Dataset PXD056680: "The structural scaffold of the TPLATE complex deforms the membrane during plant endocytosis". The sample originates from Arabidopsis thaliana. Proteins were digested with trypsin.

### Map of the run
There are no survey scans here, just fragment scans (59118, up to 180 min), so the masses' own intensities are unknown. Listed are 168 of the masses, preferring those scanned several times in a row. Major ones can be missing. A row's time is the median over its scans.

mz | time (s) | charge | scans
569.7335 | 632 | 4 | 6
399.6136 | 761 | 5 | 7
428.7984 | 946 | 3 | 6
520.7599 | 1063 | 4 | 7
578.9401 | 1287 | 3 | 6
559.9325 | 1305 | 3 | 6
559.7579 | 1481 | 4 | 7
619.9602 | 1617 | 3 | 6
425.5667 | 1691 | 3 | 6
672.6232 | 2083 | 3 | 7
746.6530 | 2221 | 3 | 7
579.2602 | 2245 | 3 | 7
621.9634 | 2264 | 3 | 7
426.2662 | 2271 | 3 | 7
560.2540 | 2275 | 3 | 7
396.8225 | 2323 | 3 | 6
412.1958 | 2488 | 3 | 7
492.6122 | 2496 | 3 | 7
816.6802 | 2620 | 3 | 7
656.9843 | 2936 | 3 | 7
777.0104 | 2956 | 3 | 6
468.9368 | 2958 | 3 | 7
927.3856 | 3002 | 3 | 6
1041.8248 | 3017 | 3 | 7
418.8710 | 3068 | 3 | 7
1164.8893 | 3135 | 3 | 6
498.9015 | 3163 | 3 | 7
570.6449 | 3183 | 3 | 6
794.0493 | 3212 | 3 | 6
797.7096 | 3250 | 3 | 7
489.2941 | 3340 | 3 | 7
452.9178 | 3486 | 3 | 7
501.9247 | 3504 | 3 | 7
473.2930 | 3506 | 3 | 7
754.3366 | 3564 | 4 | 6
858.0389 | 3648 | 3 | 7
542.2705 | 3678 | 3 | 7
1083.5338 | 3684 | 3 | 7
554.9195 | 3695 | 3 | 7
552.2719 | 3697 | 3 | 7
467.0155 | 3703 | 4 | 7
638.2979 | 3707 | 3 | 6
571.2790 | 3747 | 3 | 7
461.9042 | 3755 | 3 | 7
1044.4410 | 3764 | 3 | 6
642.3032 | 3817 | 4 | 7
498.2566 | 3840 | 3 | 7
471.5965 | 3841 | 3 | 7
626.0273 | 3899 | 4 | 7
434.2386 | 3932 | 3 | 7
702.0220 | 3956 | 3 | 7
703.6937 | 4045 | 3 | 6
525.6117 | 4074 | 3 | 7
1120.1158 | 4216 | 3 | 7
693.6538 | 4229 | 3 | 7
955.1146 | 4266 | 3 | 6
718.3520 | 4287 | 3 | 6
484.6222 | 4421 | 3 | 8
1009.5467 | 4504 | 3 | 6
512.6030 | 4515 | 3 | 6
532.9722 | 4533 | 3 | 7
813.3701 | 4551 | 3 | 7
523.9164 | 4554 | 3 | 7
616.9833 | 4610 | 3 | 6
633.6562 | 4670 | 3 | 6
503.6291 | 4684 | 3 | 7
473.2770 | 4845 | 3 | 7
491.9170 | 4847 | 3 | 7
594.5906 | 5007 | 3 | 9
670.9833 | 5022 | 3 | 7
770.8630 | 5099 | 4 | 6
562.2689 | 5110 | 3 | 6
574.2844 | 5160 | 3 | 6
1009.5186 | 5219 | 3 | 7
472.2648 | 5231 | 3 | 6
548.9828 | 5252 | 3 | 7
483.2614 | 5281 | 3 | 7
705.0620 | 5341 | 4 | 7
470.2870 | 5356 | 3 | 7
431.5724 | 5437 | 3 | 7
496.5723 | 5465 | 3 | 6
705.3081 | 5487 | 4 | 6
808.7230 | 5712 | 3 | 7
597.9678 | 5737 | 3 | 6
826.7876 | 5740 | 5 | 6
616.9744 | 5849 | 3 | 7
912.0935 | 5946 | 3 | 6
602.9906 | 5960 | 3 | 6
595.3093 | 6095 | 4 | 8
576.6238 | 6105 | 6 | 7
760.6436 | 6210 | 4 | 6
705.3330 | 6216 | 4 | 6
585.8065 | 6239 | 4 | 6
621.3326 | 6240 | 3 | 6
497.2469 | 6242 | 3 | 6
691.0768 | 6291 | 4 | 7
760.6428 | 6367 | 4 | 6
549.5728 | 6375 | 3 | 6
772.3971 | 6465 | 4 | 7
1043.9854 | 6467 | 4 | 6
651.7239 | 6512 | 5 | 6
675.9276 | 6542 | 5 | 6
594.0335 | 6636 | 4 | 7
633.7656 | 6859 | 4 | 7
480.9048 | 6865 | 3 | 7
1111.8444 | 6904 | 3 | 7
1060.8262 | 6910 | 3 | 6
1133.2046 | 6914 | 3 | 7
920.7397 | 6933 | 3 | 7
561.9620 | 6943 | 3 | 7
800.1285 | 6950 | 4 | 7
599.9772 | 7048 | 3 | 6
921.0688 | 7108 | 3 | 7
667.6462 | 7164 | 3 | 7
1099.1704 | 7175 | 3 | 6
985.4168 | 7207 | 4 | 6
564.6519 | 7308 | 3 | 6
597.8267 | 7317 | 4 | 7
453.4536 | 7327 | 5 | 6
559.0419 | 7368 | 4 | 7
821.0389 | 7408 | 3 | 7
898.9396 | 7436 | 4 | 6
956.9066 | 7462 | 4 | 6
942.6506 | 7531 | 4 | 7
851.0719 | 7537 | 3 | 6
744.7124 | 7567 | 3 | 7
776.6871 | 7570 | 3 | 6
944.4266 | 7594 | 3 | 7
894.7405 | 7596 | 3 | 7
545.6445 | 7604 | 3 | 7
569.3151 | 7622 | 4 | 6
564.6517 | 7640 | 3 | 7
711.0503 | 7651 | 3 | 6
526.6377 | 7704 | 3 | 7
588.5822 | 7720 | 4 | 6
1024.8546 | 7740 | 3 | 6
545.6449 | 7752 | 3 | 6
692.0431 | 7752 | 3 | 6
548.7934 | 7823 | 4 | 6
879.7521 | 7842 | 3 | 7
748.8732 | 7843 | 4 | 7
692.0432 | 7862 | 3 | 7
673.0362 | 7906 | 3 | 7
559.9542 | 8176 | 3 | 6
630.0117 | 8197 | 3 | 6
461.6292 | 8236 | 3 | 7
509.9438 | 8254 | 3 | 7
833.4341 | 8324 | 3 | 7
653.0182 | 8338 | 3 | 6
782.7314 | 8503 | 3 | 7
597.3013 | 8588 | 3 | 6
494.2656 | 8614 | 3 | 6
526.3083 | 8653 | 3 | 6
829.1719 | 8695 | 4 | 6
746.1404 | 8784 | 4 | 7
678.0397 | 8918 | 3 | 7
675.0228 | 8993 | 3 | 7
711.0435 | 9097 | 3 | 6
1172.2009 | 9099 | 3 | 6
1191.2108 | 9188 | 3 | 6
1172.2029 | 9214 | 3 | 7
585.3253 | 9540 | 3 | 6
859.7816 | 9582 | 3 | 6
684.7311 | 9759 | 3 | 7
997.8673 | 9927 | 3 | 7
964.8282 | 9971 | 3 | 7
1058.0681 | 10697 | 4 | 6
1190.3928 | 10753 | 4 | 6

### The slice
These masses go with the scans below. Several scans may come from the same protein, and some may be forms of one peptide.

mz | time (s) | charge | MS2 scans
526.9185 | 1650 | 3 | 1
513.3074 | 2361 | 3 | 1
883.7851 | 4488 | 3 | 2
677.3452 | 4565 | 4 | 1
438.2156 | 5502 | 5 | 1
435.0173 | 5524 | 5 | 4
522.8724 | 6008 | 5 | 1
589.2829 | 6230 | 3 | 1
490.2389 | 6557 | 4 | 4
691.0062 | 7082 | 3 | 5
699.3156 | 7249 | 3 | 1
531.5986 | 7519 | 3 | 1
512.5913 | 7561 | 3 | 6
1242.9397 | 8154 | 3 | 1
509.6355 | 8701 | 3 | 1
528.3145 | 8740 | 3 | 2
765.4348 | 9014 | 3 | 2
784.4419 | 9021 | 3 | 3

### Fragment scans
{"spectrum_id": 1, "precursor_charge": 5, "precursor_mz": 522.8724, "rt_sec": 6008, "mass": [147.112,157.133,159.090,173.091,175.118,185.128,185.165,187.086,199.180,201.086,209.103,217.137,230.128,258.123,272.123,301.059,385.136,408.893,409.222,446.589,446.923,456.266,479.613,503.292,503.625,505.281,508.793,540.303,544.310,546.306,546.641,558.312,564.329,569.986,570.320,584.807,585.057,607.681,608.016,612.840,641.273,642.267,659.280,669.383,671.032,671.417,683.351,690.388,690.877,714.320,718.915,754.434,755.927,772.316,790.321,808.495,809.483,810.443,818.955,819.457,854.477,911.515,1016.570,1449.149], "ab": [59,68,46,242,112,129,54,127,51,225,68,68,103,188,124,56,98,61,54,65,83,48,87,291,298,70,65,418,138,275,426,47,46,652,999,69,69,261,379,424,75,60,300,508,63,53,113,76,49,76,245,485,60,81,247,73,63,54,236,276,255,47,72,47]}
Marked peaks: [(147.112, "y1 +K"), (671.417, "y6"), (1016.570, "y9 +HAH"), (508.793, "y9 2+"), (544.310, "y10 2+ +A"), (612.840, "y11 2+ +H"), (408.893, "y11 3+"), (669.383, "y12 2+ +L"), (446.589, "y12 3+"), (718.915, "y13 2+ +V"), (479.613, "y13 3+"), (754.434, "y14 2+ +A"), (503.292, "y14 3+"), (818.955, "y15 2+ +E"), (546.306, "y15 3+"), (854.477, "y16 2+ +A"), (569.986, "y16 3+"), (607.681, "y17 3+ +L"), (258.123, "b2 +AW"), (659.280, "b6"), (790.321, "b7 +M"), (810.443, "y15-NH3 2+"), (641.273, "b6-H2O"), (772.316, "b7-H2O"), (230.128, "a2"), (157.133, "int LA-CO"), (173.091, "int AE-CO"), (185.128, "int LA"), (201.086, "int AE"), (209.103, "int HA"), (272.123, "int AEA"), (159.090, "imm. W"), (446.923, "y12 3+ 13C"), (503.625, "y14 3+ 13C"), (546.641, "y15 3+ 13C"), (570.320, "y16 3+ 13C"), (608.016, "y17 3+ 13C"), (819.457, "y15 2+ 13C")]
Leading candidate: AWQDTGMLAEAVLHAHAHGRPTLK (0.99)
Source protein: Transducin/WD40 repeat-like superfamily protein (TWD40-2, F4KIH8)

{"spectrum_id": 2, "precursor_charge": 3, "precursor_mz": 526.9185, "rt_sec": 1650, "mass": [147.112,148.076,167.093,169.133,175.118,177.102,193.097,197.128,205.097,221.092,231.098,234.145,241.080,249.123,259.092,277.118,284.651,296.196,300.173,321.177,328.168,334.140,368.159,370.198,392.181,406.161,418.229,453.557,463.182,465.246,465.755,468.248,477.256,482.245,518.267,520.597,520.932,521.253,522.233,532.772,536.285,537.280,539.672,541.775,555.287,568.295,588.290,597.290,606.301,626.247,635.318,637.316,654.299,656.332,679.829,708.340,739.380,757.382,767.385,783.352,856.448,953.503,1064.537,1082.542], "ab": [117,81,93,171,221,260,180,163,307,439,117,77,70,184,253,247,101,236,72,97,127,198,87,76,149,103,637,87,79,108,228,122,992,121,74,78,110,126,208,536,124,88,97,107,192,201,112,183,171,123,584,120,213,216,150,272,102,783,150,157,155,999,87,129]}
Marked peaks: [(147.112, "y1 +K"), (234.145, "y2 +S"), (321.177, "y3 +S"), (418.229, "y4 +P"), (555.287, "y5 +H"), (656.332, "y6 +T"), (757.382, "y7 +T"), (856.448, "y8 +V"), (953.503, "y9 +P"), (477.256, "y9 2+"), (1082.542, "y10 +E"), (541.775, "y10 2+"), (606.301, "y11 2+ +E"), (679.829, "y12 2+ +F"), (453.557, "y12 3+"), (708.340, "y13 2+ +G"), (221.092, "b2 +YG"), (368.159, "b3 +F"), (626.247, "b5 +EE"), (537.280, "y5-H2O"), (739.380, "y7-H2O"), (468.248, "y9-H2O 2+"), (1064.537, "y10-H2O"), (532.772, "y10-H2O 2+"), (597.290, "y11-H2O 2+"), (193.097, "a2"), (169.133, "int PV-CO"), (177.102, "int GF-CO"), (197.128, "int PV"), (205.097, "int GF"), (231.098, "int EE-CO"), (241.080, "int EE-H2O"), (249.123, "int FE-CO"), (259.092, "int EE"), (277.118, "int FE"), (334.140, "int GFE"), (406.161, "int FEE"), (463.182, "int GFEE"), (536.285, "int PVTTH")]
Leading candidate: YGFEEPVTTHPSSK (0.99)
Source protein: Pumilio homolog 6, chloroplastic (APUM6, Q9C5E7)

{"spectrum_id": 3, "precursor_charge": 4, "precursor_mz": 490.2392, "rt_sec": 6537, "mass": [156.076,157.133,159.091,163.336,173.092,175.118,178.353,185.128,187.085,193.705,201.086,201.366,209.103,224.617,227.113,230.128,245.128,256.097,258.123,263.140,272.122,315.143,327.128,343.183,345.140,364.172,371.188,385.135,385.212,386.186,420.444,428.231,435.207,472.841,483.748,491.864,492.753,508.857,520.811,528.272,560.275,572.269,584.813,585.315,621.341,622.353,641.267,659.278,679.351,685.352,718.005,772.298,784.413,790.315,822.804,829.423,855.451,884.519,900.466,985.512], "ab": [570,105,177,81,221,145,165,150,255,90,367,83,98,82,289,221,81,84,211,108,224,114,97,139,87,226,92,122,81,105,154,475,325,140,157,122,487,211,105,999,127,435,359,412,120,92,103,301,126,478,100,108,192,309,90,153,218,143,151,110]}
Relative to scan 1, this peptide measures about 652.40 Da lighter. Recurring here: scan 1's b2, b6 and b7. Shifted by that mass, divided by the ion's charge: scan 1's y9 to 364.172 (y3 here), y12 2+ to 343.183 (y6 2+ here), y14 2+ to 428.231 (y8 2+ here), y15 2+ to 492.753 (y9 2+ here), y16 2+ to 528.272 (y10 2+ here).
Marked peaks: [(156.076, "y1 +H"), (227.113, "y2 +A"), (364.172, "y3 +H"), (435.207, "y4 +A"), (572.269, "y5 +H"), (685.352, "y6 +L"), (343.183, "y6 2+"), (784.413, "y7 +V"), (855.451, "y8 +A"), (428.231, "y8 2+"), (492.753, "y9 2+ +E"), (528.272, "y10 2+ +A"), (584.813, "y11 2+ +L"), (258.123, "b2 +AW"), (386.186, "b3 +Q"), (659.278, "b6 +DTG"), (790.315, "b7 +M"), (209.103, "y2-H2O"), (483.748, "y9-H2O 2+"), (641.267, "b6-H2O"), (772.298, "b7-H2O"), (230.128, "a2"), (157.133, "int LA-CO"), (173.092, "int AE-CO"), (185.128, "int LA"), (201.086, "int AE"), (272.122, "int AEA"), (315.143, "int WQ"), (327.128, "int QDT-H2O"), (345.140, "int QDT"), (159.091, "imm. W"), (585.315, "y11 2+ 13C")]
Leading candidate: AWQDTGMLAEAVLHAHAH (0.99)
Source protein: Transducin/WD40 repeat-like superfamily protein (TWD40-2, F4KIH8)

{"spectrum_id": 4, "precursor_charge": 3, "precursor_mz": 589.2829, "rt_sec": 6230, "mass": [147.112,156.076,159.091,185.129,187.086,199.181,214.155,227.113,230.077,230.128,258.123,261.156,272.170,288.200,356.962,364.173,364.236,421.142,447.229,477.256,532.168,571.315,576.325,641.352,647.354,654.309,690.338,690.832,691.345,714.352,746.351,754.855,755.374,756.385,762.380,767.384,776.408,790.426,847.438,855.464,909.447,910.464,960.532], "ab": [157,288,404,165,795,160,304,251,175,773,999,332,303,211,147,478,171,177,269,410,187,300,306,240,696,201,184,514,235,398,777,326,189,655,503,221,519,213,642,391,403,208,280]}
Against scan 3, the neutral mass is about 192.10 Da lighter. The peaks in common include scan 3's b2, y1, y2 and y3.
Marked peaks: [(156.076, "y1 +H"), (227.113, "y2 +A"), (364.173, "y3 +H"), (477.256, "y4 +L"), (576.325, "y5 +V"), (647.354, "y6 +A"), (776.408, "y7 +E"), (847.438, "y8 +A"), (960.532, "y9 +L"), (690.832, "y13 2+"), (754.855, "y14 2+ +Q"), (258.123, "b2 +AW"), (746.351, "y14-NH3 2+"), (230.128, "a2"), (185.129, "int LA"), (159.091, "imm. W")]
Leading candidate: AWQDTGM(+15.99)LAEAVLHAH (0.99)
Source protein: Transducin/WD40 repeat-like superfamily protein (TWD40-2, F4KIH8)

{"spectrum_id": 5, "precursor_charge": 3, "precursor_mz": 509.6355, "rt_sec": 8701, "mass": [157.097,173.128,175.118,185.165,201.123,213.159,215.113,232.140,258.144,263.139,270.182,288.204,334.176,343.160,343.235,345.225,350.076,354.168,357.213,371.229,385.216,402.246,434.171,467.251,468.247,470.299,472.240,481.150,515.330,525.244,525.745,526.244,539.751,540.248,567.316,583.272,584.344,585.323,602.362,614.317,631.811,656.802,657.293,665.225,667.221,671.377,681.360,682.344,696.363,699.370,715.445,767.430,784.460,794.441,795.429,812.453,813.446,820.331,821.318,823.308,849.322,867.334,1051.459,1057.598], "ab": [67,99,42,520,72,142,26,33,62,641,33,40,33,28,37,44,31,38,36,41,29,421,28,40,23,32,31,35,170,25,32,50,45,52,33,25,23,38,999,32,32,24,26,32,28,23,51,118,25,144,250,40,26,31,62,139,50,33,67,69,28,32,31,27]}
Marked peaks: [(175.118, "y1 +R"), (232.140, "y2 +G"), (345.225, "y3 +L"), (402.246, "y4 +G"), (515.330, "y5 +I"), (602.362, "y6 +S"), (715.445, "y7 +I"), (1057.598, "y10 +N(+0.98)NL"), (201.123, "b2 +LS"), (258.144, "b3 +G"), (371.229, "b4 +L"), (470.299, "b5 +V"), (585.323, "b6 +N(+0.98)"), (699.370, "b7 +N"), (812.453, "b8 +L"), (215.113, "y2-NH3"), (385.216, "y4-NH3"), (567.316, "b6-H2O"), (681.360, "b7-H2O"), (682.344, "b7-NH3"), (794.441, "b8-H2O"), (795.429, "b8-NH3"), (173.128, "a2"), (343.235, "a4"), (671.377, "a7"), (784.460, "a8"), (185.165, "int LV-CO"), (213.159, "int LV"), (270.182, "int GLV"), (343.160, "int N(+0.98)NL"), (357.213, "int SGLV")]
Leading candidate: LSGLVN(+0.98)NLISIGLGR (0.85) or LSGLVNN(+0.98)LISIGLGR (0.15)
Positional isomers that this scan does not fully resolve.
Source protein: Transducin/WD40 repeat-like superfamily protein (TWD40-2, F4KIH8)

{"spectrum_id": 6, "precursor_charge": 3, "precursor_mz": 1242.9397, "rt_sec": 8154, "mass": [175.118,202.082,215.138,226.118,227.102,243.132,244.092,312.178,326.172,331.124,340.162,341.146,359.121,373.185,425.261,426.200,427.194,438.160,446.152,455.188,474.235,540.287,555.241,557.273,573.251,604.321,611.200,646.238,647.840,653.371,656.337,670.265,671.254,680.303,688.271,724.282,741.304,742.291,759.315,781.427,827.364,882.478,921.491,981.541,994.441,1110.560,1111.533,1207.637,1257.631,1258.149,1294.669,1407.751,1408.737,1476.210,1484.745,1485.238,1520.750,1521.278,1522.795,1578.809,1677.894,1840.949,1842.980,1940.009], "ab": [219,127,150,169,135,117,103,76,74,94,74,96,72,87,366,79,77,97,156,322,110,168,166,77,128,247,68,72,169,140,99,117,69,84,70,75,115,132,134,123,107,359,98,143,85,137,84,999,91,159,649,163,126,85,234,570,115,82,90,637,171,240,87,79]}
Marked peaks: [(175.118, "y1 +R"), (312.178, "y2 +H"), (425.261, "y3 +L"), (540.287, "y4 +D"), (653.371, "y5 +L"), (781.427, "y6 +Q"), (882.478, "y7 +T"), (981.541, "y8 +V"), (1207.637, "y10 +PE"), (604.321, "y10 2+"), (1294.669, "y11 +S"), (647.840, "y11 2+"), (1407.751, "y12 +L"), (1578.809, "y14 +GN"), (1677.894, "y15 +V"), (1840.949, "y16 +Y"), (1940.009, "y17 +V"), (1257.631, "y22 2+"), (1484.745, "y26 2+"), (243.132, "b2 +EL"), (573.251, "b5 +SNE"), (688.271, "b6 +D"), (759.315, "b7 +A"), (1476.210, "y26-NH3 2+"), (426.200, "b4-H2O"), (555.241, "b5-H2O"), (670.265, "b6-H2O"), (671.254, "b6-NH3"), (741.304, "b7-H2O"), (742.291, "b7-NH3"), (215.138, "a2"), (202.082, "int SN"), (226.118, "int PQ"), (227.102, "int PE"), (244.092, "int NE"), (326.172, "int PEV"), (331.124, "int SNE"), (340.162, "int NPQ"), (341.146, "int PEN"), (359.121, "int NED"), (373.185, "int PQF"), (446.152, "int SNED"), (455.188, "int PENN"), (474.235, "int PQFT"), (1485.238, "y26 2+ 13C")]
Leading candidate: ELSNEDAPENNPQFTTVYVGNLSPEVTQLDLHR (0.99)
Source protein: Oligouridylate-binding protein 1A (UBP1A, Q9SYG4)

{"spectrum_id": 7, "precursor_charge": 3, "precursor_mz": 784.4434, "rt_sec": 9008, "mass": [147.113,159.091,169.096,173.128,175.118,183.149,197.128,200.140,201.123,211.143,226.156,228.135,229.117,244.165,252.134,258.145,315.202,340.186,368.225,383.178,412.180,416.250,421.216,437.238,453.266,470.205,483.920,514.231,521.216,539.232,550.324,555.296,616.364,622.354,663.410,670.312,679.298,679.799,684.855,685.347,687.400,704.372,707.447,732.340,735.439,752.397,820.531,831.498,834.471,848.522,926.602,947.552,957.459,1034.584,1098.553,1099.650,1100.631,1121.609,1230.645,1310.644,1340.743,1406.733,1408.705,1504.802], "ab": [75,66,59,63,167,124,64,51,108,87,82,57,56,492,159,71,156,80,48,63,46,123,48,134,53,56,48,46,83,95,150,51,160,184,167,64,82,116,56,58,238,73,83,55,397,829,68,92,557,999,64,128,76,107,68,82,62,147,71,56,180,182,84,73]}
Marked peaks: [(147.113, "y1 +K"), (244.165, "y2 +P"), (315.202, "y3 +A"), (416.250, "y4 +T"), (616.364, "y6 +SI"), (687.400, "y7 +A"), (834.471, "y8 +F"), (947.552, "y9 +I"), (1034.584, "y10 +S"), (1121.609, "y11 +S"), (1406.733, "y14 +PGM"), (752.397, "y15 2+ +P"), (622.354, "b5"), (735.439, "b6 +I"), (368.225, "b6 2+"), (848.522, "b7 +L"), (1099.650, "b10 +PPG"), (550.324, "b10 2+"), (226.156, "y2-H2O"), (831.498, "b7-NH3"), (707.447, "a6"), (820.531, "a7"), (169.096, "int AP"), (173.128, "int SI-CO"), (183.149, "int PI-CO"), (201.123, "int SI"), (211.143, "int PI"), (252.134, "int PPG"), (340.186, "int PIE"), (437.238, "int PPIE"), (453.266, "int PIEI"), (470.205, "int PPGMS"), (663.410, "int PPIEIL")]
Leading candidate: (+57.02)-KPPIEILPPGMSSIFASITAPK (0.70)
Source protein: Transducin/WD40 repeat-like superfamily protein (TWD40-2, F4KIH8), if the peptide is right

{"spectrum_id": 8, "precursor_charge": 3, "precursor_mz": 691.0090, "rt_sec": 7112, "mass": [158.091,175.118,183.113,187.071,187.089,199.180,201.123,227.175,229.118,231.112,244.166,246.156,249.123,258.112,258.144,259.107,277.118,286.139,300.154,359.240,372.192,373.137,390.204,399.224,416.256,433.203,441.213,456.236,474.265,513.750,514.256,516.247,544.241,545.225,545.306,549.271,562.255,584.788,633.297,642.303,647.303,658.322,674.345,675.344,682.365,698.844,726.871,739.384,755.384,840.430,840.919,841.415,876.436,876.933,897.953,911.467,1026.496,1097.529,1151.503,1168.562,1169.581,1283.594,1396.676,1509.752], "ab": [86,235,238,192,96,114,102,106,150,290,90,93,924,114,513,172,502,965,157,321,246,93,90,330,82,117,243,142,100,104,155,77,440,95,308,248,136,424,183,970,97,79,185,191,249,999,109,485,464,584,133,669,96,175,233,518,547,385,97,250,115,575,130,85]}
Marked peaks: [(175.118, "y1 +R"), (246.156, "y2 +A"), (359.240, "y3 +I"), (474.265, "y4 +D"), (545.306, "y5 +A"), (682.365, "y6 +H"), (739.384, "y7 +G"), (840.430, "y8 +T"), (911.467, "y9 +A"), (456.236, "y9 2+"), (1026.496, "y10 +D"), (513.750, "y10 2+"), (1097.529, "y11 +A"), (549.271, "y11 2+"), (1168.562, "y12 +A"), (584.788, "y12 2+"), (1283.594, "y13 +D"), (642.303, "y13 2+"), (1396.676, "y14 +I"), (698.844, "y14 2+"), (1509.752, "y15 +L"), (755.384, "y15 2+"), (841.415, "y16 2+ +D(+57.02)"), (897.953, "y17 2+ +L"), (277.118, "b2 +EF"), (390.204, "b3 +L"), (562.255, "b4 +D(+57.02)"), (675.344, "b5 +L"), (158.091, "y1-NH3"), (633.297, "y13-H2O 2+"), (259.107, "b2-H2O"), (372.192, "b3-H2O"), (544.241, "b4-H2O"), (249.123, "a2"), (187.071, "int DA"), (199.180, "int LI-CO"), (201.123, "int ID-CO"), (227.175, "int LI"), (229.118, "int ID"), (258.144, "int LD(+57.02)-CO"), (286.139, "int LD(+57.02)"), (300.154, "int IDA"), (373.137, "int DAAD"), (399.224, "int LD(+57.02)L")]
Leading candidate: EFLD(+57.02)LIDAADATGHADIAR (0.90)
Source protein: Transducin/WD40 repeat-like superfamily protein (TWD40-2, F4KIH8)

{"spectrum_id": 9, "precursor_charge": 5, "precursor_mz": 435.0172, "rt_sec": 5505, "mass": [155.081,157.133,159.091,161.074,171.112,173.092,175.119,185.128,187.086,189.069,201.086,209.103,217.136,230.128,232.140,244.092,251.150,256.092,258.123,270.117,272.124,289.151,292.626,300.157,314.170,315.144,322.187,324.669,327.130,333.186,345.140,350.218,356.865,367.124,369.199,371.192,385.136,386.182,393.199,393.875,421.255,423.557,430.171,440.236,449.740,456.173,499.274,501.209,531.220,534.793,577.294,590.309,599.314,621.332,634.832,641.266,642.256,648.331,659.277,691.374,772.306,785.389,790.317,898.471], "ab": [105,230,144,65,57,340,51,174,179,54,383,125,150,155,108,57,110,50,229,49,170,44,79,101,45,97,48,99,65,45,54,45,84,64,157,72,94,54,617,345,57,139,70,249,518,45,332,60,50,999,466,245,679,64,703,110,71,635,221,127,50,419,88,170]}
Relative to scan 3, the neutral mass is about 213.12 Da heavier. Shared peaks include that scan's b2, b3, b6 and b7. Shifted by that mass: scan 3's y1 to 369.199 (y3 here), y2 to 440.236 (y4 here), y3 to 577.294 (y5 here), y4 to 648.331 (y6 here), y5 to 785.389 (y7 here).
Marked peaks: [(175.119, "y1 +R"), (232.140, "y2 +G"), (369.199, "y3 +H"), (440.236, "y4 +A"), (577.294, "y5 +H"), (289.151, "y5 2+"), (648.331, "y6 +A"), (324.669, "y6 2+"), (785.389, "y7 +H"), (393.199, "y7 2+"), (898.471, "y8 +L"), (449.740, "y8 2+"), (499.274, "y9 2+ +V"), (333.186, "y9 3+"), (534.793, "y10 2+ +A"), (356.865, "y10 3+"), (599.314, "y11 2+ +E"), (634.832, "y12 2+ +A"), (423.557, "y12 3+"), (691.374, "y13 2+ +L"), (258.123, "b2 +AW"), (386.182, "b3 +Q"), (501.209, "b4 +D"), (659.277, "b6 +TG"), (790.317, "b7 +M"), (590.309, "y11-H2O 2+"), (641.266, "b6-H2O"), (642.256, "b6-NH3"), (772.306, "b7-H2O"), (230.128, "a2"), (157.133, "int LA-CO"), (161.074, "int GM-CO"), (171.112, "int AV"), (173.092, "int AE-CO"), (185.128, "int LA"), (189.069, "int GM"), (201.086, "int AE"), (209.103, "int HA"), (244.092, "int QD"), (251.150, "int LH"), (272.124, "int AEA"), (300.157, "int EAV"), (314.170, "int LAE"), (315.144, "int WQ"), (322.187, "int LHA"), (327.130, "int QDT-H2O"), (345.140, "int QDT"), (350.218, "int VLH"), (371.192, "int AEAV"), (421.255, "int AVLH"), (430.171, "int WQD"), (531.220, "int WQDT"), (159.091, "imm. W")]
Leading candidate: AWQDTGMLAEAVLHAHAHGR (0.99)
Source protein: Transducin/WD40 repeat-like superfamily protein (TWD40-2, F4KIH8)

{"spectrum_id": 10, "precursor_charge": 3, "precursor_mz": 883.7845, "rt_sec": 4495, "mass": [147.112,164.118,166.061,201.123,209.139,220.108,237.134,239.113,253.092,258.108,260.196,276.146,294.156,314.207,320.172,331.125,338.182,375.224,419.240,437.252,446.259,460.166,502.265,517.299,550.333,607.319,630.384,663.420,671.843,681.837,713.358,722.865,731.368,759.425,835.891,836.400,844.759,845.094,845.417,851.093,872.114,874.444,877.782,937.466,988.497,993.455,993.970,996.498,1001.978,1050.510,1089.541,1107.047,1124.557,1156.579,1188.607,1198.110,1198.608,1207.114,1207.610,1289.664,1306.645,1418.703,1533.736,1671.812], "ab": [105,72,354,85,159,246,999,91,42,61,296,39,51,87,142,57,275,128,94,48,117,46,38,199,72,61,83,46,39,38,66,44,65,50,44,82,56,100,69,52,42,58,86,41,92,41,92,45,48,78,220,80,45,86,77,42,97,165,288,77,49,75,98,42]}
Marked peaks: [(147.112, "y1 +K"), (260.196, "y2 +L"), (375.224, "y3 +D"), (446.259, "y4 +A"), (517.299, "y5 +A"), (630.384, "y6 +I"), (759.425, "y7 +E"), (874.444, "y8 +D"), (988.497, "y9 +N"), (1089.541, "y10 +T"), (1188.607, "y11 +V"), (1289.664, "y12 +T"), (1418.703, "y13 +E"), (1533.736, "y14 +D"), (835.891, "y15 2+ +H"), (993.970, "y18 2+ +STQ"), (1050.510, "y19 2+ +I"), (1107.047, "y20 2+ +L"), (1156.579, "y21 2+ +V"), (1207.114, "y22 2+ +T"), (237.134, "b2 +VH"), (338.182, "b3 +T"), (437.252, "b4 +V"), (550.333, "b5 +L"), (663.420, "b6 +I"), (731.368, "b13 2+"), (1198.110, "y22-H2O 2+"), (1198.608, "y22-NH3 2+"), (320.172, "b3-H2O"), (419.240, "b4-H2O"), (607.319, "b11-H2O 2+"), (671.843, "b12-H2O 2+"), (722.865, "b13-NH3 2+"), (937.466, "b17-NH3 2+"), (1001.978, "b18-NH3 2+"), (209.139, "a2"), (877.782, "p-H2O 3+"), (201.123, "int TV"), (239.113, "int HT"), (253.092, "int HD"), (258.108, "int AAD"), (314.207, "int TVL"), (331.125, "int TND"), (460.166, "int TNDE"), (836.400, "y15 2+ 13C"), (1207.610, "y22 2+ 13C")]
Leading candidate: VHTVLISTQHDETVTNDEIAADLK (0.99)
Source protein: S-adenosylmethionine synthase 4 (METK4, Q9LUT2) (or a close relative)

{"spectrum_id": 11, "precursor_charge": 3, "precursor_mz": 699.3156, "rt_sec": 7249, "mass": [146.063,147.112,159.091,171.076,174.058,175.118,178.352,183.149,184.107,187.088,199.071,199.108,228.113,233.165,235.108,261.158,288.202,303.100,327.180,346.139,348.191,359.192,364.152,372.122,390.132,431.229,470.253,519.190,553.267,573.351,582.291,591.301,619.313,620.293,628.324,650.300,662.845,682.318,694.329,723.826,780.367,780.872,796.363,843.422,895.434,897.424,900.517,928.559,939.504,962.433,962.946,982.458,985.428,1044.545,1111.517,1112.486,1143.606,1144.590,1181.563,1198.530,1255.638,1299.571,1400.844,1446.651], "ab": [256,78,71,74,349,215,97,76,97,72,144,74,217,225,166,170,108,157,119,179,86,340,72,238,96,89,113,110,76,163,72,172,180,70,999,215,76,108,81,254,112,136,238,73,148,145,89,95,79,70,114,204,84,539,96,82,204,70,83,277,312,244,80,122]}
Marked peaks: [(147.112, "y1 +K"), (359.192, "y3 +PD"), (553.267, "y5 +GH"), (682.318, "y6 +E"), (796.363, "y7 +N"), (895.434, "y8 +V"), (982.458, "y9 +S"), (1111.517, "y10 +E"), (1198.530, "y11 +S"), (1299.571, "y12 +T"), (650.300, "y12 2+"), (1446.651, "y13 +F"), (723.826, "y13 2+"), (780.367, "y14 2+ +L"), (897.424, "y16 2+ +SF"), (174.058, "b1 +(+42.01)-M"), (303.100, "b2 +E"), (390.132, "b3 +S"), (985.428, "b8"), (372.122, "b3-H2O"), (519.190, "b4-H2O"), (146.063, "a1"), (346.139, "int ESF-H2O"), (348.191, "int SFL"), (364.152, "int ESF"), (780.872, "y14 2+ 13C")]
Leading candidate: (+42.01)-MESFLFTSESVNEGHPDK (0.99)
Source protein: S-adenosylmethionine synthase 4 (METK4, Q9LUT2)

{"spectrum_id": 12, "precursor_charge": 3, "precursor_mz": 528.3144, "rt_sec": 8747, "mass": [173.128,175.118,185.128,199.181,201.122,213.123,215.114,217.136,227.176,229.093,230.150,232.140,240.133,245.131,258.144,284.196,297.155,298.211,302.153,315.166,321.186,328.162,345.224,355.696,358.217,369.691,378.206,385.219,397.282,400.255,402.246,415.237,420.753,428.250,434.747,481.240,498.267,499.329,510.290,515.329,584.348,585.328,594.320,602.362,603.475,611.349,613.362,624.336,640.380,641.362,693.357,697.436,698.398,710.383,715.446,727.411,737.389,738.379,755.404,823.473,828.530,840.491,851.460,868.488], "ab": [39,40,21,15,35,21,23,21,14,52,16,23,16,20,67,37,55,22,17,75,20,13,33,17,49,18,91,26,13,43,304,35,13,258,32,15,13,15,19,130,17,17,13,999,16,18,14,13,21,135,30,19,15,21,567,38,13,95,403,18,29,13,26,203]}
Relative to scan 5, the neutral mass is about 56.04 Da heavier. The peaks in common include scan 5's y1, y2, y3, y4, y5, y6 and y7. Moved by the same mass: that scan's b6 to 641.362, b7 to 755.404, b8 to 868.488.
Marked peaks: [(175.118, "y1 +R"), (232.140, "y2 +G"), (345.224, "y3 +L"), (402.246, "y4 +G"), (515.329, "y5 +I"), (602.362, "y6 +S"), (715.446, "y7 +I"), (828.530, "y8 +L"), (258.144, "b2 +(+57.02)-LS"), (315.166, "b3 +G"), (428.250, "b4 +L"), (641.362, "b6 +VN"), (755.404, "b7 +N"), (868.488, "b8 +L"), (215.114, "y2-NH3"), (385.219, "y4-NH3"), (584.348, "y6-H2O"), (697.436, "y7-H2O"), (698.398, "y14-NH3 2+"), (240.133, "b2-H2O"), (297.155, "b3-H2O"), (624.336, "b6-NH3"), (737.389, "b7-H2O"), (738.379, "b7-NH3"), (851.460, "b8-NH3"), (230.150, "a2"), (400.255, "a4"), (613.362, "a6"), (727.411, "a7"), (840.491, "a8"), (173.128, "int IS-CO"), (199.181, "int LI-CO"), (201.122, "int IS"), (227.176, "int LI"), (229.093, "int NN"), (284.196, "int IGL"), (328.162, "int VNN")]
Leading candidate: (+57.02)-LSGLVNNLISIGLGR (0.65)
Source protein: Transducin/WD40 repeat-like superfamily protein (TWD40-2, F4KIH8), if the peptide is right

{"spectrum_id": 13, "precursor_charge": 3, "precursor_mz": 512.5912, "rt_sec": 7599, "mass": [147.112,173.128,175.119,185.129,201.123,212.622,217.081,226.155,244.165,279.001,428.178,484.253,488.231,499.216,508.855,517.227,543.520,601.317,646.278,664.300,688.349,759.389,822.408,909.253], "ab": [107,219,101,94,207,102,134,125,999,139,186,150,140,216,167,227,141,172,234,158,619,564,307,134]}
Marked peaks: [(147.112, "y1 +K"), (244.165, "y2 +P"), (488.231, "y4 +ED"), (601.317, "y5 +L"), (688.349, "y6 +S"), (759.389, "y7 +A"), (217.081, "b2 +TD"), (517.227, "b6"), (664.300, "b7 +F"), (226.155, "y2-H2O"), (428.178, "b5-H2O"), (499.216, "b6-H2O"), (646.278, "b7-H2O"), (173.128, "int SL-CO"), (185.129, "int LA"), (201.123, "int SL")]
Leading candidate: TDAASAFLASLEDPK (0.99)
Source protein: Transducin/WD40 repeat-like superfamily protein (TWD40-2, F4KIH8)

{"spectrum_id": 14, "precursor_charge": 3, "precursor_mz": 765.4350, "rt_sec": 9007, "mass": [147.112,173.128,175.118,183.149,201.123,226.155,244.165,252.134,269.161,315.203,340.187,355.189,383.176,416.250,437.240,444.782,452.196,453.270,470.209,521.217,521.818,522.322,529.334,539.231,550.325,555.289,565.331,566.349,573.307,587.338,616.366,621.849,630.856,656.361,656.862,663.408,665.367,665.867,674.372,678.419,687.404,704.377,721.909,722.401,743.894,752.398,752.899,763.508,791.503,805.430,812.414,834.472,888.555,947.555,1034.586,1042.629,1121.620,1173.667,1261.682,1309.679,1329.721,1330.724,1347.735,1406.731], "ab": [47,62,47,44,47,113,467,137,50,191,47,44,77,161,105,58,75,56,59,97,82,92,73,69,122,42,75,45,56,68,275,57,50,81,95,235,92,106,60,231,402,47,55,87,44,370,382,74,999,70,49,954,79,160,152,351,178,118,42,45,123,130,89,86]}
Marked peaks: [(147.112, "y1 +K"), (244.165, "y2 +P"), (315.203, "y3 +A"), (416.250, "y4 +T"), (529.334, "y5 +I"), (616.366, "y6 +S"), (687.404, "y7 +A"), (834.472, "y8 +F"), (947.555, "y9 +I"), (1034.586, "y10 +S"), (1121.620, "y11 +S"), (1309.679, "y13 +GM"), (1406.731, "y14 +P"), (752.398, "y15 2+ +P"), (226.155, "b2 +KP"), (565.331, "b5 +PIE"), (678.419, "b6 +I"), (791.503, "b7 +L"), (888.555, "b8 +P"), (444.782, "b8 2+"), (1042.629, "b10 +PG"), (521.818, "b10 2+"), (1173.667, "b11 +M"), (587.338, "b11 2+"), (630.856, "b12 2+ +S"), (1347.735, "b13 +S"), (674.372, "b13 2+"), (621.849, "b12-H2O 2+"), (1329.721, "b13-H2O"), (665.367, "b13-H2O 2+"), (721.909, "b14-H2O 2+"), (722.401, "b14-NH3 2+"), (763.508, "a7"), (173.128, "int SI-CO"), (201.123, "int SI"), (252.134, "int PPG"), (340.187, "int PIE"), (383.176, "int PPGM"), (437.240, "int PPIE"), (453.270, "int PIEI"), (470.209, "int PPGMS"), (550.325, "int PPIEI"), (663.408, "int PPIEIL"), (522.322, "b10 2+ 13C"), (665.867, "b13-H2O 2+ 13C"), (752.899, "y15 2+ 13C"), (1330.724, "b13-H2O 13C")]
Leading candidate: KPPIEILPPGMSSIFASITAPK (0.99)
Source protein: Transducin/WD40 repeat-like superfamily protein (TWD40-2, F4KIH8)

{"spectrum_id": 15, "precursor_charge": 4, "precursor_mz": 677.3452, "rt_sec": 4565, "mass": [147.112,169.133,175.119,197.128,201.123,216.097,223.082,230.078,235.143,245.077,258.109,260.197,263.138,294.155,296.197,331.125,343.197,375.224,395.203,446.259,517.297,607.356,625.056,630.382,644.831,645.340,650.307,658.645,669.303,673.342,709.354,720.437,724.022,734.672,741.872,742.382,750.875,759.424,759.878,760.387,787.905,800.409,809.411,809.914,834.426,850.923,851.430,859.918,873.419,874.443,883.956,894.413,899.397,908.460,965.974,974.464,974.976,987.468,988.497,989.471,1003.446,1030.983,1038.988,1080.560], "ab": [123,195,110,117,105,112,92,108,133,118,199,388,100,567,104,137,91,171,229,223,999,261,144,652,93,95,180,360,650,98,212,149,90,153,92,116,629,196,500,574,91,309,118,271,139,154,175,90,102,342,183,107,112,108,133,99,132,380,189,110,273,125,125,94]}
Relative to scan 10, this peptide measures about 57.02 Da heavier. Shared peaks include that scan's y2, y3, y4, y5, y6, y7, y8 and y9. Moved by the same mass, divided by the ion's charge: scan 10's b2 to 294.155, b3 to 395.203, b5 to 607.356, b6 to 720.437, b13 2+ to 759.878.
Marked peaks: [(147.112, "y1 +K"), (260.197, "y2 +L"), (375.224, "y3 +D"), (446.259, "y4 +A"), (517.297, "y5 +A"), (630.382, "y6 +I"), (759.424, "y7 +E"), (874.443, "y8 +D"), (988.497, "y9 +N"), (645.340, "y12 2+ +TVT"), (294.155, "b2 +VH(+57.02)"), (395.203, "b3 +T"), (607.356, "b5 +VL"), (720.437, "b6 +I"), (644.831, "b11 2+"), (709.354, "b12 2+ +E"), (759.878, "b13 2+ +T"), (809.411, "b14 2+ +V"), (974.464, "b17 2+ +TND"), (1038.988, "b18 2+ +E"), (750.875, "b13-H2O 2+"), (800.409, "b14-H2O 2+"), (850.923, "b15-H2O 2+"), (851.430, "b15-NH3 2+"), (201.123, "int TV"), (216.097, "int TN"), (230.078, "int ND"), (245.077, "int DE"), (258.109, "int AAD"), (331.125, "int TND")]
Leading candidate: VH(+57.02)TVLISTQHDETVTNDEIAADLK (0.65) or (+57.02)-VHTVLISTQHDETVTNDEIAADLK (0.05)
Positional isomers that this scan does not fully resolve.
Source protein: S-adenosylmethionine synthase 4 (METK4, Q9LUT2) (or a close relative), if the peptide is right

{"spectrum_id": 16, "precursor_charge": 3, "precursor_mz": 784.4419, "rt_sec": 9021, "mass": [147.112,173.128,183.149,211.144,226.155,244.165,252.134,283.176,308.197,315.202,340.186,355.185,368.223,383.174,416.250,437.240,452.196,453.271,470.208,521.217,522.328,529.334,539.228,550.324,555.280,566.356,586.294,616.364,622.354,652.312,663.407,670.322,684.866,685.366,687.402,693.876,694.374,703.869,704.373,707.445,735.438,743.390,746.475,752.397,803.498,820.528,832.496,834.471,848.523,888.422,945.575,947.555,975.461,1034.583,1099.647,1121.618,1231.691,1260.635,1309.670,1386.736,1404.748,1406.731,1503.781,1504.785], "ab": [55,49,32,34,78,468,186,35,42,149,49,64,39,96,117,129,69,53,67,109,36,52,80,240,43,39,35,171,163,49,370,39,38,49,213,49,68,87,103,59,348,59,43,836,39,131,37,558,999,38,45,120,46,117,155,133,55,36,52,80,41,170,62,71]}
Against scan 14, the neutral mass is about 57.02 Da heavier. Recurring here: that scan's y7, y8, y9, y10, y11, y13, y14 and y15 2+. Shifted by that mass: scan 14's b2 to 283.176, b5 to 622.354, b6 to 735.438, b7 to 848.523, b8 to 945.575.
Marked peaks: [(147.112, "y1 +K"), (244.165, "y2 +P"), (315.202, "y3 +A"), (416.250, "y4 +T"), (529.334, "y5 +I"), (616.364, "y6 +S"), (687.402, "y7 +A"), (834.471, "y8 +F"), (947.555, "y9 +I"), (1034.583, "y10 +S"), (1121.618, "y11 +S"), (1309.670, "y13 +GM"), (1406.731, "y14 +P"), (703.869, "y14 2+"), (1503.781, "y15 +P"), (752.397, "y15 2+"), (283.176, "b2 +(+57.02)-KP"), (622.354, "b5 +PIE"), (735.438, "b6 +I"), (368.223, "b6 2+"), (848.523, "b7 +L"), (945.575, "b8 +P"), (1099.647, "b10 +PG"), (550.324, "b10 2+"), (1404.748, "b13 +MSS"), (226.155, "y2-H2O"), (743.390, "y15-H2O 2+"), (1386.736, "b13-H2O"), (693.876, "b13-H2O 2+"), (707.445, "a6"), (820.528, "a7"), (183.149, "int PI-CO"), (211.144, "int PI"), (252.134, "int PPG"), (308.197, "int PPI"), (340.186, "int PIE"), (383.174, "int PPGM"), (437.240, "int PPIE"), (453.271, "int PIEI"), (470.208, "int PPGMS"), (566.356, "int PIEIL"), (663.407, "int PPIEIL"), (694.374, "b13-H2O 2+ 13C"), (704.373, "y14 2+ 13C"), (1504.785, "y15 13C")]
Leading candidate: (+57.02)-KPPIEILPPGMSSIFASITAPK (0.70)
Source protein: Transducin/WD40 repeat-like superfamily protein (TWD40-2, F4KIH8), if the peptide is right

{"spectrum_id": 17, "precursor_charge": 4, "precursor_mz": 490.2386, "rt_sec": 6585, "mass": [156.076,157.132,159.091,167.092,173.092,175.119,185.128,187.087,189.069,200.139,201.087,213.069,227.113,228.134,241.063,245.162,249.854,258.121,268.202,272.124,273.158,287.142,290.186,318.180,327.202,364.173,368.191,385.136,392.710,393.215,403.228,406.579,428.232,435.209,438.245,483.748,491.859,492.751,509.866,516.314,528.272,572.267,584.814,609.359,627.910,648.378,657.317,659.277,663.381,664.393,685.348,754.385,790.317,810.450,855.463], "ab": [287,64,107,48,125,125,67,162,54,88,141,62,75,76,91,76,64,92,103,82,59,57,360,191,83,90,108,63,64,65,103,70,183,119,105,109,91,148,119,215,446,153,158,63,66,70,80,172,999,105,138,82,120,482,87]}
Same precursor as scan 3. Shared peaks include that scan's y4, y5, y6, y8, y8 2+, y9 2+, y10 2+ and y11 2+.
Marked peaks: [(156.076, "y1 +H"), (227.113, "y2 +A"), (364.173, "y3 +H"), (435.209, "y4 +A"), (572.267, "y5 +H"), (685.348, "y6 +L"), (392.710, "y7 2+ +V"), (855.463, "y8 +A"), (428.232, "y8 2+"), (492.751, "y9 2+ +E"), (528.272, "y10 2+ +A"), (584.814, "y11 2+ +L"), (258.121, "b2 +AW"), (659.277, "b6"), (790.317, "b7 +M"), (483.748, "y9-H2O 2+"), (272.124, "int AEA"), (159.091, "imm. W"), (393.215, "y7 2+ 13C")]
Leading candidate: AWQDTGMLAEAVLHAHAH (0.99)
Source protein: Transducin/WD40 repeat-like superfamily protein (TWD40-2, F4KIH8)

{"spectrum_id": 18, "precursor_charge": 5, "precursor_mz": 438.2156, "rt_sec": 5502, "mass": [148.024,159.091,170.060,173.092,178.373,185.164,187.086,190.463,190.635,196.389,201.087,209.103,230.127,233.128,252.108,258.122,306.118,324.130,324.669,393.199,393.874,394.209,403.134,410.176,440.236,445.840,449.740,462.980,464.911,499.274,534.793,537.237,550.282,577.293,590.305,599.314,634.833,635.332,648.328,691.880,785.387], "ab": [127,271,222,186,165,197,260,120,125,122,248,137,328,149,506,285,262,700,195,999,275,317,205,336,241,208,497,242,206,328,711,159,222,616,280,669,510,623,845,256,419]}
Compared with scan 9, this peptide measures about 15.99 Da heavier. Shared peaks include that scan's y6 2+, y7, y7 2+, y8 2+, y9 2+, y10 2+, y11 2+ and y12 2+.
Marked peaks: [(440.236, "y4"), (577.293, "y5 +H"), (648.328, "y6 +A"), (324.669, "y6 2+"), (785.387, "y7 +H"), (393.199, "y7 2+"), (449.740, "y8 2+ +L"), (499.274, "y9 2+ +V"), (534.793, "y10 2+ +A"), (599.314, "y11 2+ +E"), (634.833, "y12 2+ +A"), (258.122, "b2 +AW"), (590.305, "y11-H2O 2+"), (230.127, "a2"), (173.092, "int AE-CO"), (201.087, "int AE"), (209.103, "int HA"), (159.091, "imm. W"), (635.332, "y12 2+ 13C")]
Leading candidate: AWQDTGM(+15.99)LAEAVLHAHAHGR (0.99)
Source protein: Transducin/WD40 repeat-like superfamily protein (TWD40-2, F4KIH8)

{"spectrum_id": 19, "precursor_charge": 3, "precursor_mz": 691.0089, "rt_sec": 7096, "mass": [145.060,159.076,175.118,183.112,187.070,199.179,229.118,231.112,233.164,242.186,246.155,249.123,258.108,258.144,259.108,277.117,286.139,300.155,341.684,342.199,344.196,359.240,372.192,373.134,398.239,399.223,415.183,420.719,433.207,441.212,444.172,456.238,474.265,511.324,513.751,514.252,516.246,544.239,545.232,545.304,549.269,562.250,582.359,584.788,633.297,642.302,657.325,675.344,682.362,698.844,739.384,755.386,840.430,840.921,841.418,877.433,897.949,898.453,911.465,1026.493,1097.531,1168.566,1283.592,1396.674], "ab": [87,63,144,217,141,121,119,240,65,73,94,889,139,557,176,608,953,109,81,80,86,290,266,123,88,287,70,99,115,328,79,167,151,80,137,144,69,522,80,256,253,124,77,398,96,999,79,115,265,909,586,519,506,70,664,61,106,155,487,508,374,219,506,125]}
The same precursor as scan 8 and at about the same time. Recurring here: that scan's y12, y12 2+, y13, y13 2+, y14, y14 2+, y15 2+ and y17 2+.
Marked peaks: [(175.118, "y1 +R"), (246.155, "y2 +A"), (359.240, "y3 +I"), (474.265, "y4 +D"), (545.304, "y5 +A"), (682.362, "y6 +H"), (341.684, "y6 2+"), (739.384, "y7 +G"), (840.430, "y8 +T"), (420.719, "y8 2+"), (911.465, "y9 +A"), (456.238, "y9 2+"), (1026.493, "y10 +D"), (513.751, "y10 2+"), (1097.531, "y11 +A"), (549.269, "y11 2+"), (1168.566, "y12 +A"), (584.788, "y12 2+"), (1283.592, "y13 +D"), (642.302, "y13 2+"), (1396.674, "y14 +I"), (698.844, "y14 2+"), (755.386, "y15 2+ +L"), (897.949, "y17 2+ +LD(+57.02)"), (277.117, "b2 +EF"), (562.250, "b4 +LD(+57.02)"), (633.297, "y13-H2O 2+"), (259.108, "b2-H2O"), (372.192, "b3-H2O"), (544.239, "b4-H2O"), (657.325, "b5-H2O"), (249.123, "a2"), (159.076, "int TG"), (187.070, "int DA"), (229.118, "int ID"), (258.108, "int DAA"), (258.144, "int LD(+57.02)-CO"), (286.139, "int LD(+57.02)"), (300.155, "int IDA"), (342.199, "int LID"), (373.134, "int DAAD"), (399.223, "int LD(+57.02)L"), (433.207, "int FLD(+57.02)"), (514.252, "int D(+57.02)LID"), (898.453, "y17 2+ 13C")]
Leading candidate: EFLD(+57.02)LIDAADATGHADIAR (0.75)
Source protein: Transducin/WD40 repeat-like superfamily protein (TWD40-2, F4KIH8), if the peptide is right

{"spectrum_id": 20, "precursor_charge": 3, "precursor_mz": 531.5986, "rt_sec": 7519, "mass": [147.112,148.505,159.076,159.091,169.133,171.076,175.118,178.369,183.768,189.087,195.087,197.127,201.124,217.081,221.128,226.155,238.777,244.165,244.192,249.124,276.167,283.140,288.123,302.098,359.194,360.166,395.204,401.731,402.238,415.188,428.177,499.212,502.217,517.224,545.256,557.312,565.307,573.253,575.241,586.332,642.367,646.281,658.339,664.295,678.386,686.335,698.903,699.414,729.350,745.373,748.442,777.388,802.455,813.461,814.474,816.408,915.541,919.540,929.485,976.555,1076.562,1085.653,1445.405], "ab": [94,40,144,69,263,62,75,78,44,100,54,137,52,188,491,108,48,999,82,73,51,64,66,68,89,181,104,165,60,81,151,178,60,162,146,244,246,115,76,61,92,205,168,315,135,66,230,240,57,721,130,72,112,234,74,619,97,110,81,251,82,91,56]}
Against scan 13, the neutral mass is about 57.02 Da heavier. Recurring here: scan 13's b2, b6, b7, y1 and y2. Shifted by that mass: that scan's y4 to 545.256, y5 to 658.339, y6 to 745.373, y7 to 816.408.
Marked peaks: [(147.112, "y1 +K"), (244.165, "y2 +P"), (359.194, "y3 +D"), (545.256, "y4 +E(+57.02)"), (658.339, "y5 +L"), (745.373, "y6 +S"), (816.408, "y7 +A"), (929.485, "y8 +L"), (1076.562, "y9 +F"), (217.081, "b2 +TD"), (517.224, "b6"), (664.295, "b7 +F"), (226.155, "y2-H2O"), (428.177, "b5-H2O"), (499.212, "b6-H2O"), (646.281, "b7-H2O"), (189.087, "a2"), (159.076, "int AS"), (201.124, "int SL"), (302.098, "int E(+57.02)D"), (502.217, "int SLE(+57.02)D")]
Leading candidate: TDAASAFLASLE(+57.02)DPK (0.70)
Source protein: Transducin/WD40 repeat-like superfamily protein (TWD40-2, F4KIH8), if the peptide is right

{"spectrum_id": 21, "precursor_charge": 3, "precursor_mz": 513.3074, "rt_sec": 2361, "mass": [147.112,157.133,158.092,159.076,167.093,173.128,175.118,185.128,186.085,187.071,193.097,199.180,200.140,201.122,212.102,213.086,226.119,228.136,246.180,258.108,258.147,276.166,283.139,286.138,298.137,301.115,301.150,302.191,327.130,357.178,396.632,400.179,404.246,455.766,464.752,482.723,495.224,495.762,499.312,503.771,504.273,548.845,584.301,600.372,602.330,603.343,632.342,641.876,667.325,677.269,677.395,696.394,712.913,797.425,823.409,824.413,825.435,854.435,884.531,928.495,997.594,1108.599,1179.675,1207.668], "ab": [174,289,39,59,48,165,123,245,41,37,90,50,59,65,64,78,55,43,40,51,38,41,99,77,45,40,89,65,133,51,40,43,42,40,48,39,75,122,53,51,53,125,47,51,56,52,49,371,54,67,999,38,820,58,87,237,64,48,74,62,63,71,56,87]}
Marked peaks: [(147.112, "y1 +K"), (246.180, "y2 +V"), (404.246, "y4 +SA"), (600.372, "y6 +PV"), (884.531, "y8 +QR"), (499.312, "y9 2+ +I"), (548.845, "y10 2+ +V"), (641.876, "y12 2+ +GE"), (677.395, "y13 2+ +A"), (712.913, "y14 2+ +A"), (185.128, "b2 +IA"), (696.394, "b14 2+"), (157.133, "a2"), (159.076, "int SA"), (187.071, "int GE"), (258.108, "int AGE"), (286.138, "int GEV"), (357.178, "int AGEV")]
Leading candidate: IAAGEVIQRPVSAVK (0.99)
Source protein: DNA mismatch repair protein MLH1 (MLH1, Q9ZRV4)

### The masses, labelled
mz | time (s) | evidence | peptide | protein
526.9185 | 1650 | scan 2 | YGFEEPVTTHPSSK | APUM6
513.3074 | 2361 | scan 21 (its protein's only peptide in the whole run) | IAAGEVIQRPVSAVK | MLH1 (rests on one peptide)
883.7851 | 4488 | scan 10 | VHTVLISTQHDETVTNDEIAADLK | METK4 (or a close relative)
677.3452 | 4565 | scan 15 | VH(+57.02)TVLISTQHDETVTNDEIAADLK (uncertain) | METK4 (or a close relative), if the peptide is right
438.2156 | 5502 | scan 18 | AWQDTGM(+15.99)LAEAVLHAHAHGR | TWD40-2
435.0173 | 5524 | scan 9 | AWQDTGMLAEAVLHAHAHGR | TWD40-2
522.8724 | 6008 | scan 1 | AWQDTGMLAEAVLHAHAHGRPTLK | TWD40-2
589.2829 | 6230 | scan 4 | AWQDTGM(+15.99)LAEAVLHAH | TWD40-2
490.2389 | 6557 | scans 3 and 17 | AWQDTGMLAEAVLHAHAH | TWD40-2
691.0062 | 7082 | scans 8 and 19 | EFLD(+57.02)LIDAADATGHADIAR | TWD40-2
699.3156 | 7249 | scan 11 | (+42.01)-MESFLFTSESVNEGHPDK | METK4
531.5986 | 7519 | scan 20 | TDAASAFLASLE(+57.02)DPK (uncertain) | TWD40-2, if the peptide is right
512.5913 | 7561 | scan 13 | TDAASAFLASLEDPK | TWD40-2
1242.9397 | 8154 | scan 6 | ELSNEDAPENNPQFTTVYVGNLSPEVTQLDLHR | UBP1A
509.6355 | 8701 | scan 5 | LSGLVN(+0.98)NLISIGLGR (site uncertain) | TWD40-2
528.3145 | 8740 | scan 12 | (+57.02)-LSGLVNNLISIGLGR (uncertain) | TWD40-2, if the peptide is right
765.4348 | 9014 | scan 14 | KPPIEILPPGMSSIFASITAPK | TWD40-2
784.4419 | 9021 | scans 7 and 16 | (+57.02)-KPPIEILPPGMSSIFASITAPK (uncertain) | TWD40-2, if the peptide is right

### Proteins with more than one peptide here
- Scans 1, 3, 4, 5, 8, 9, 13, 14, 17 and 18: 8 peptides of Transducin/WD40 repeat-like superfamily protein (TWD40-2, F4KIH8). These scans cover residues 1014-1032, 1069-1083, 1101-1124, 1146-1160 and 1170-1191 of its 1377 residues. Scans 7, 12, 16, 19 and 20 may belong here too.
- Scans 10 and 11: 2 peptides of S-adenosylmethionine synthase 4 (METK4, Q9LUT2). These scans cover residues 1-18 and 188-211 of its 393 residues. 1 of the peptides could also come from a close relative. Scan 15 may belong here too.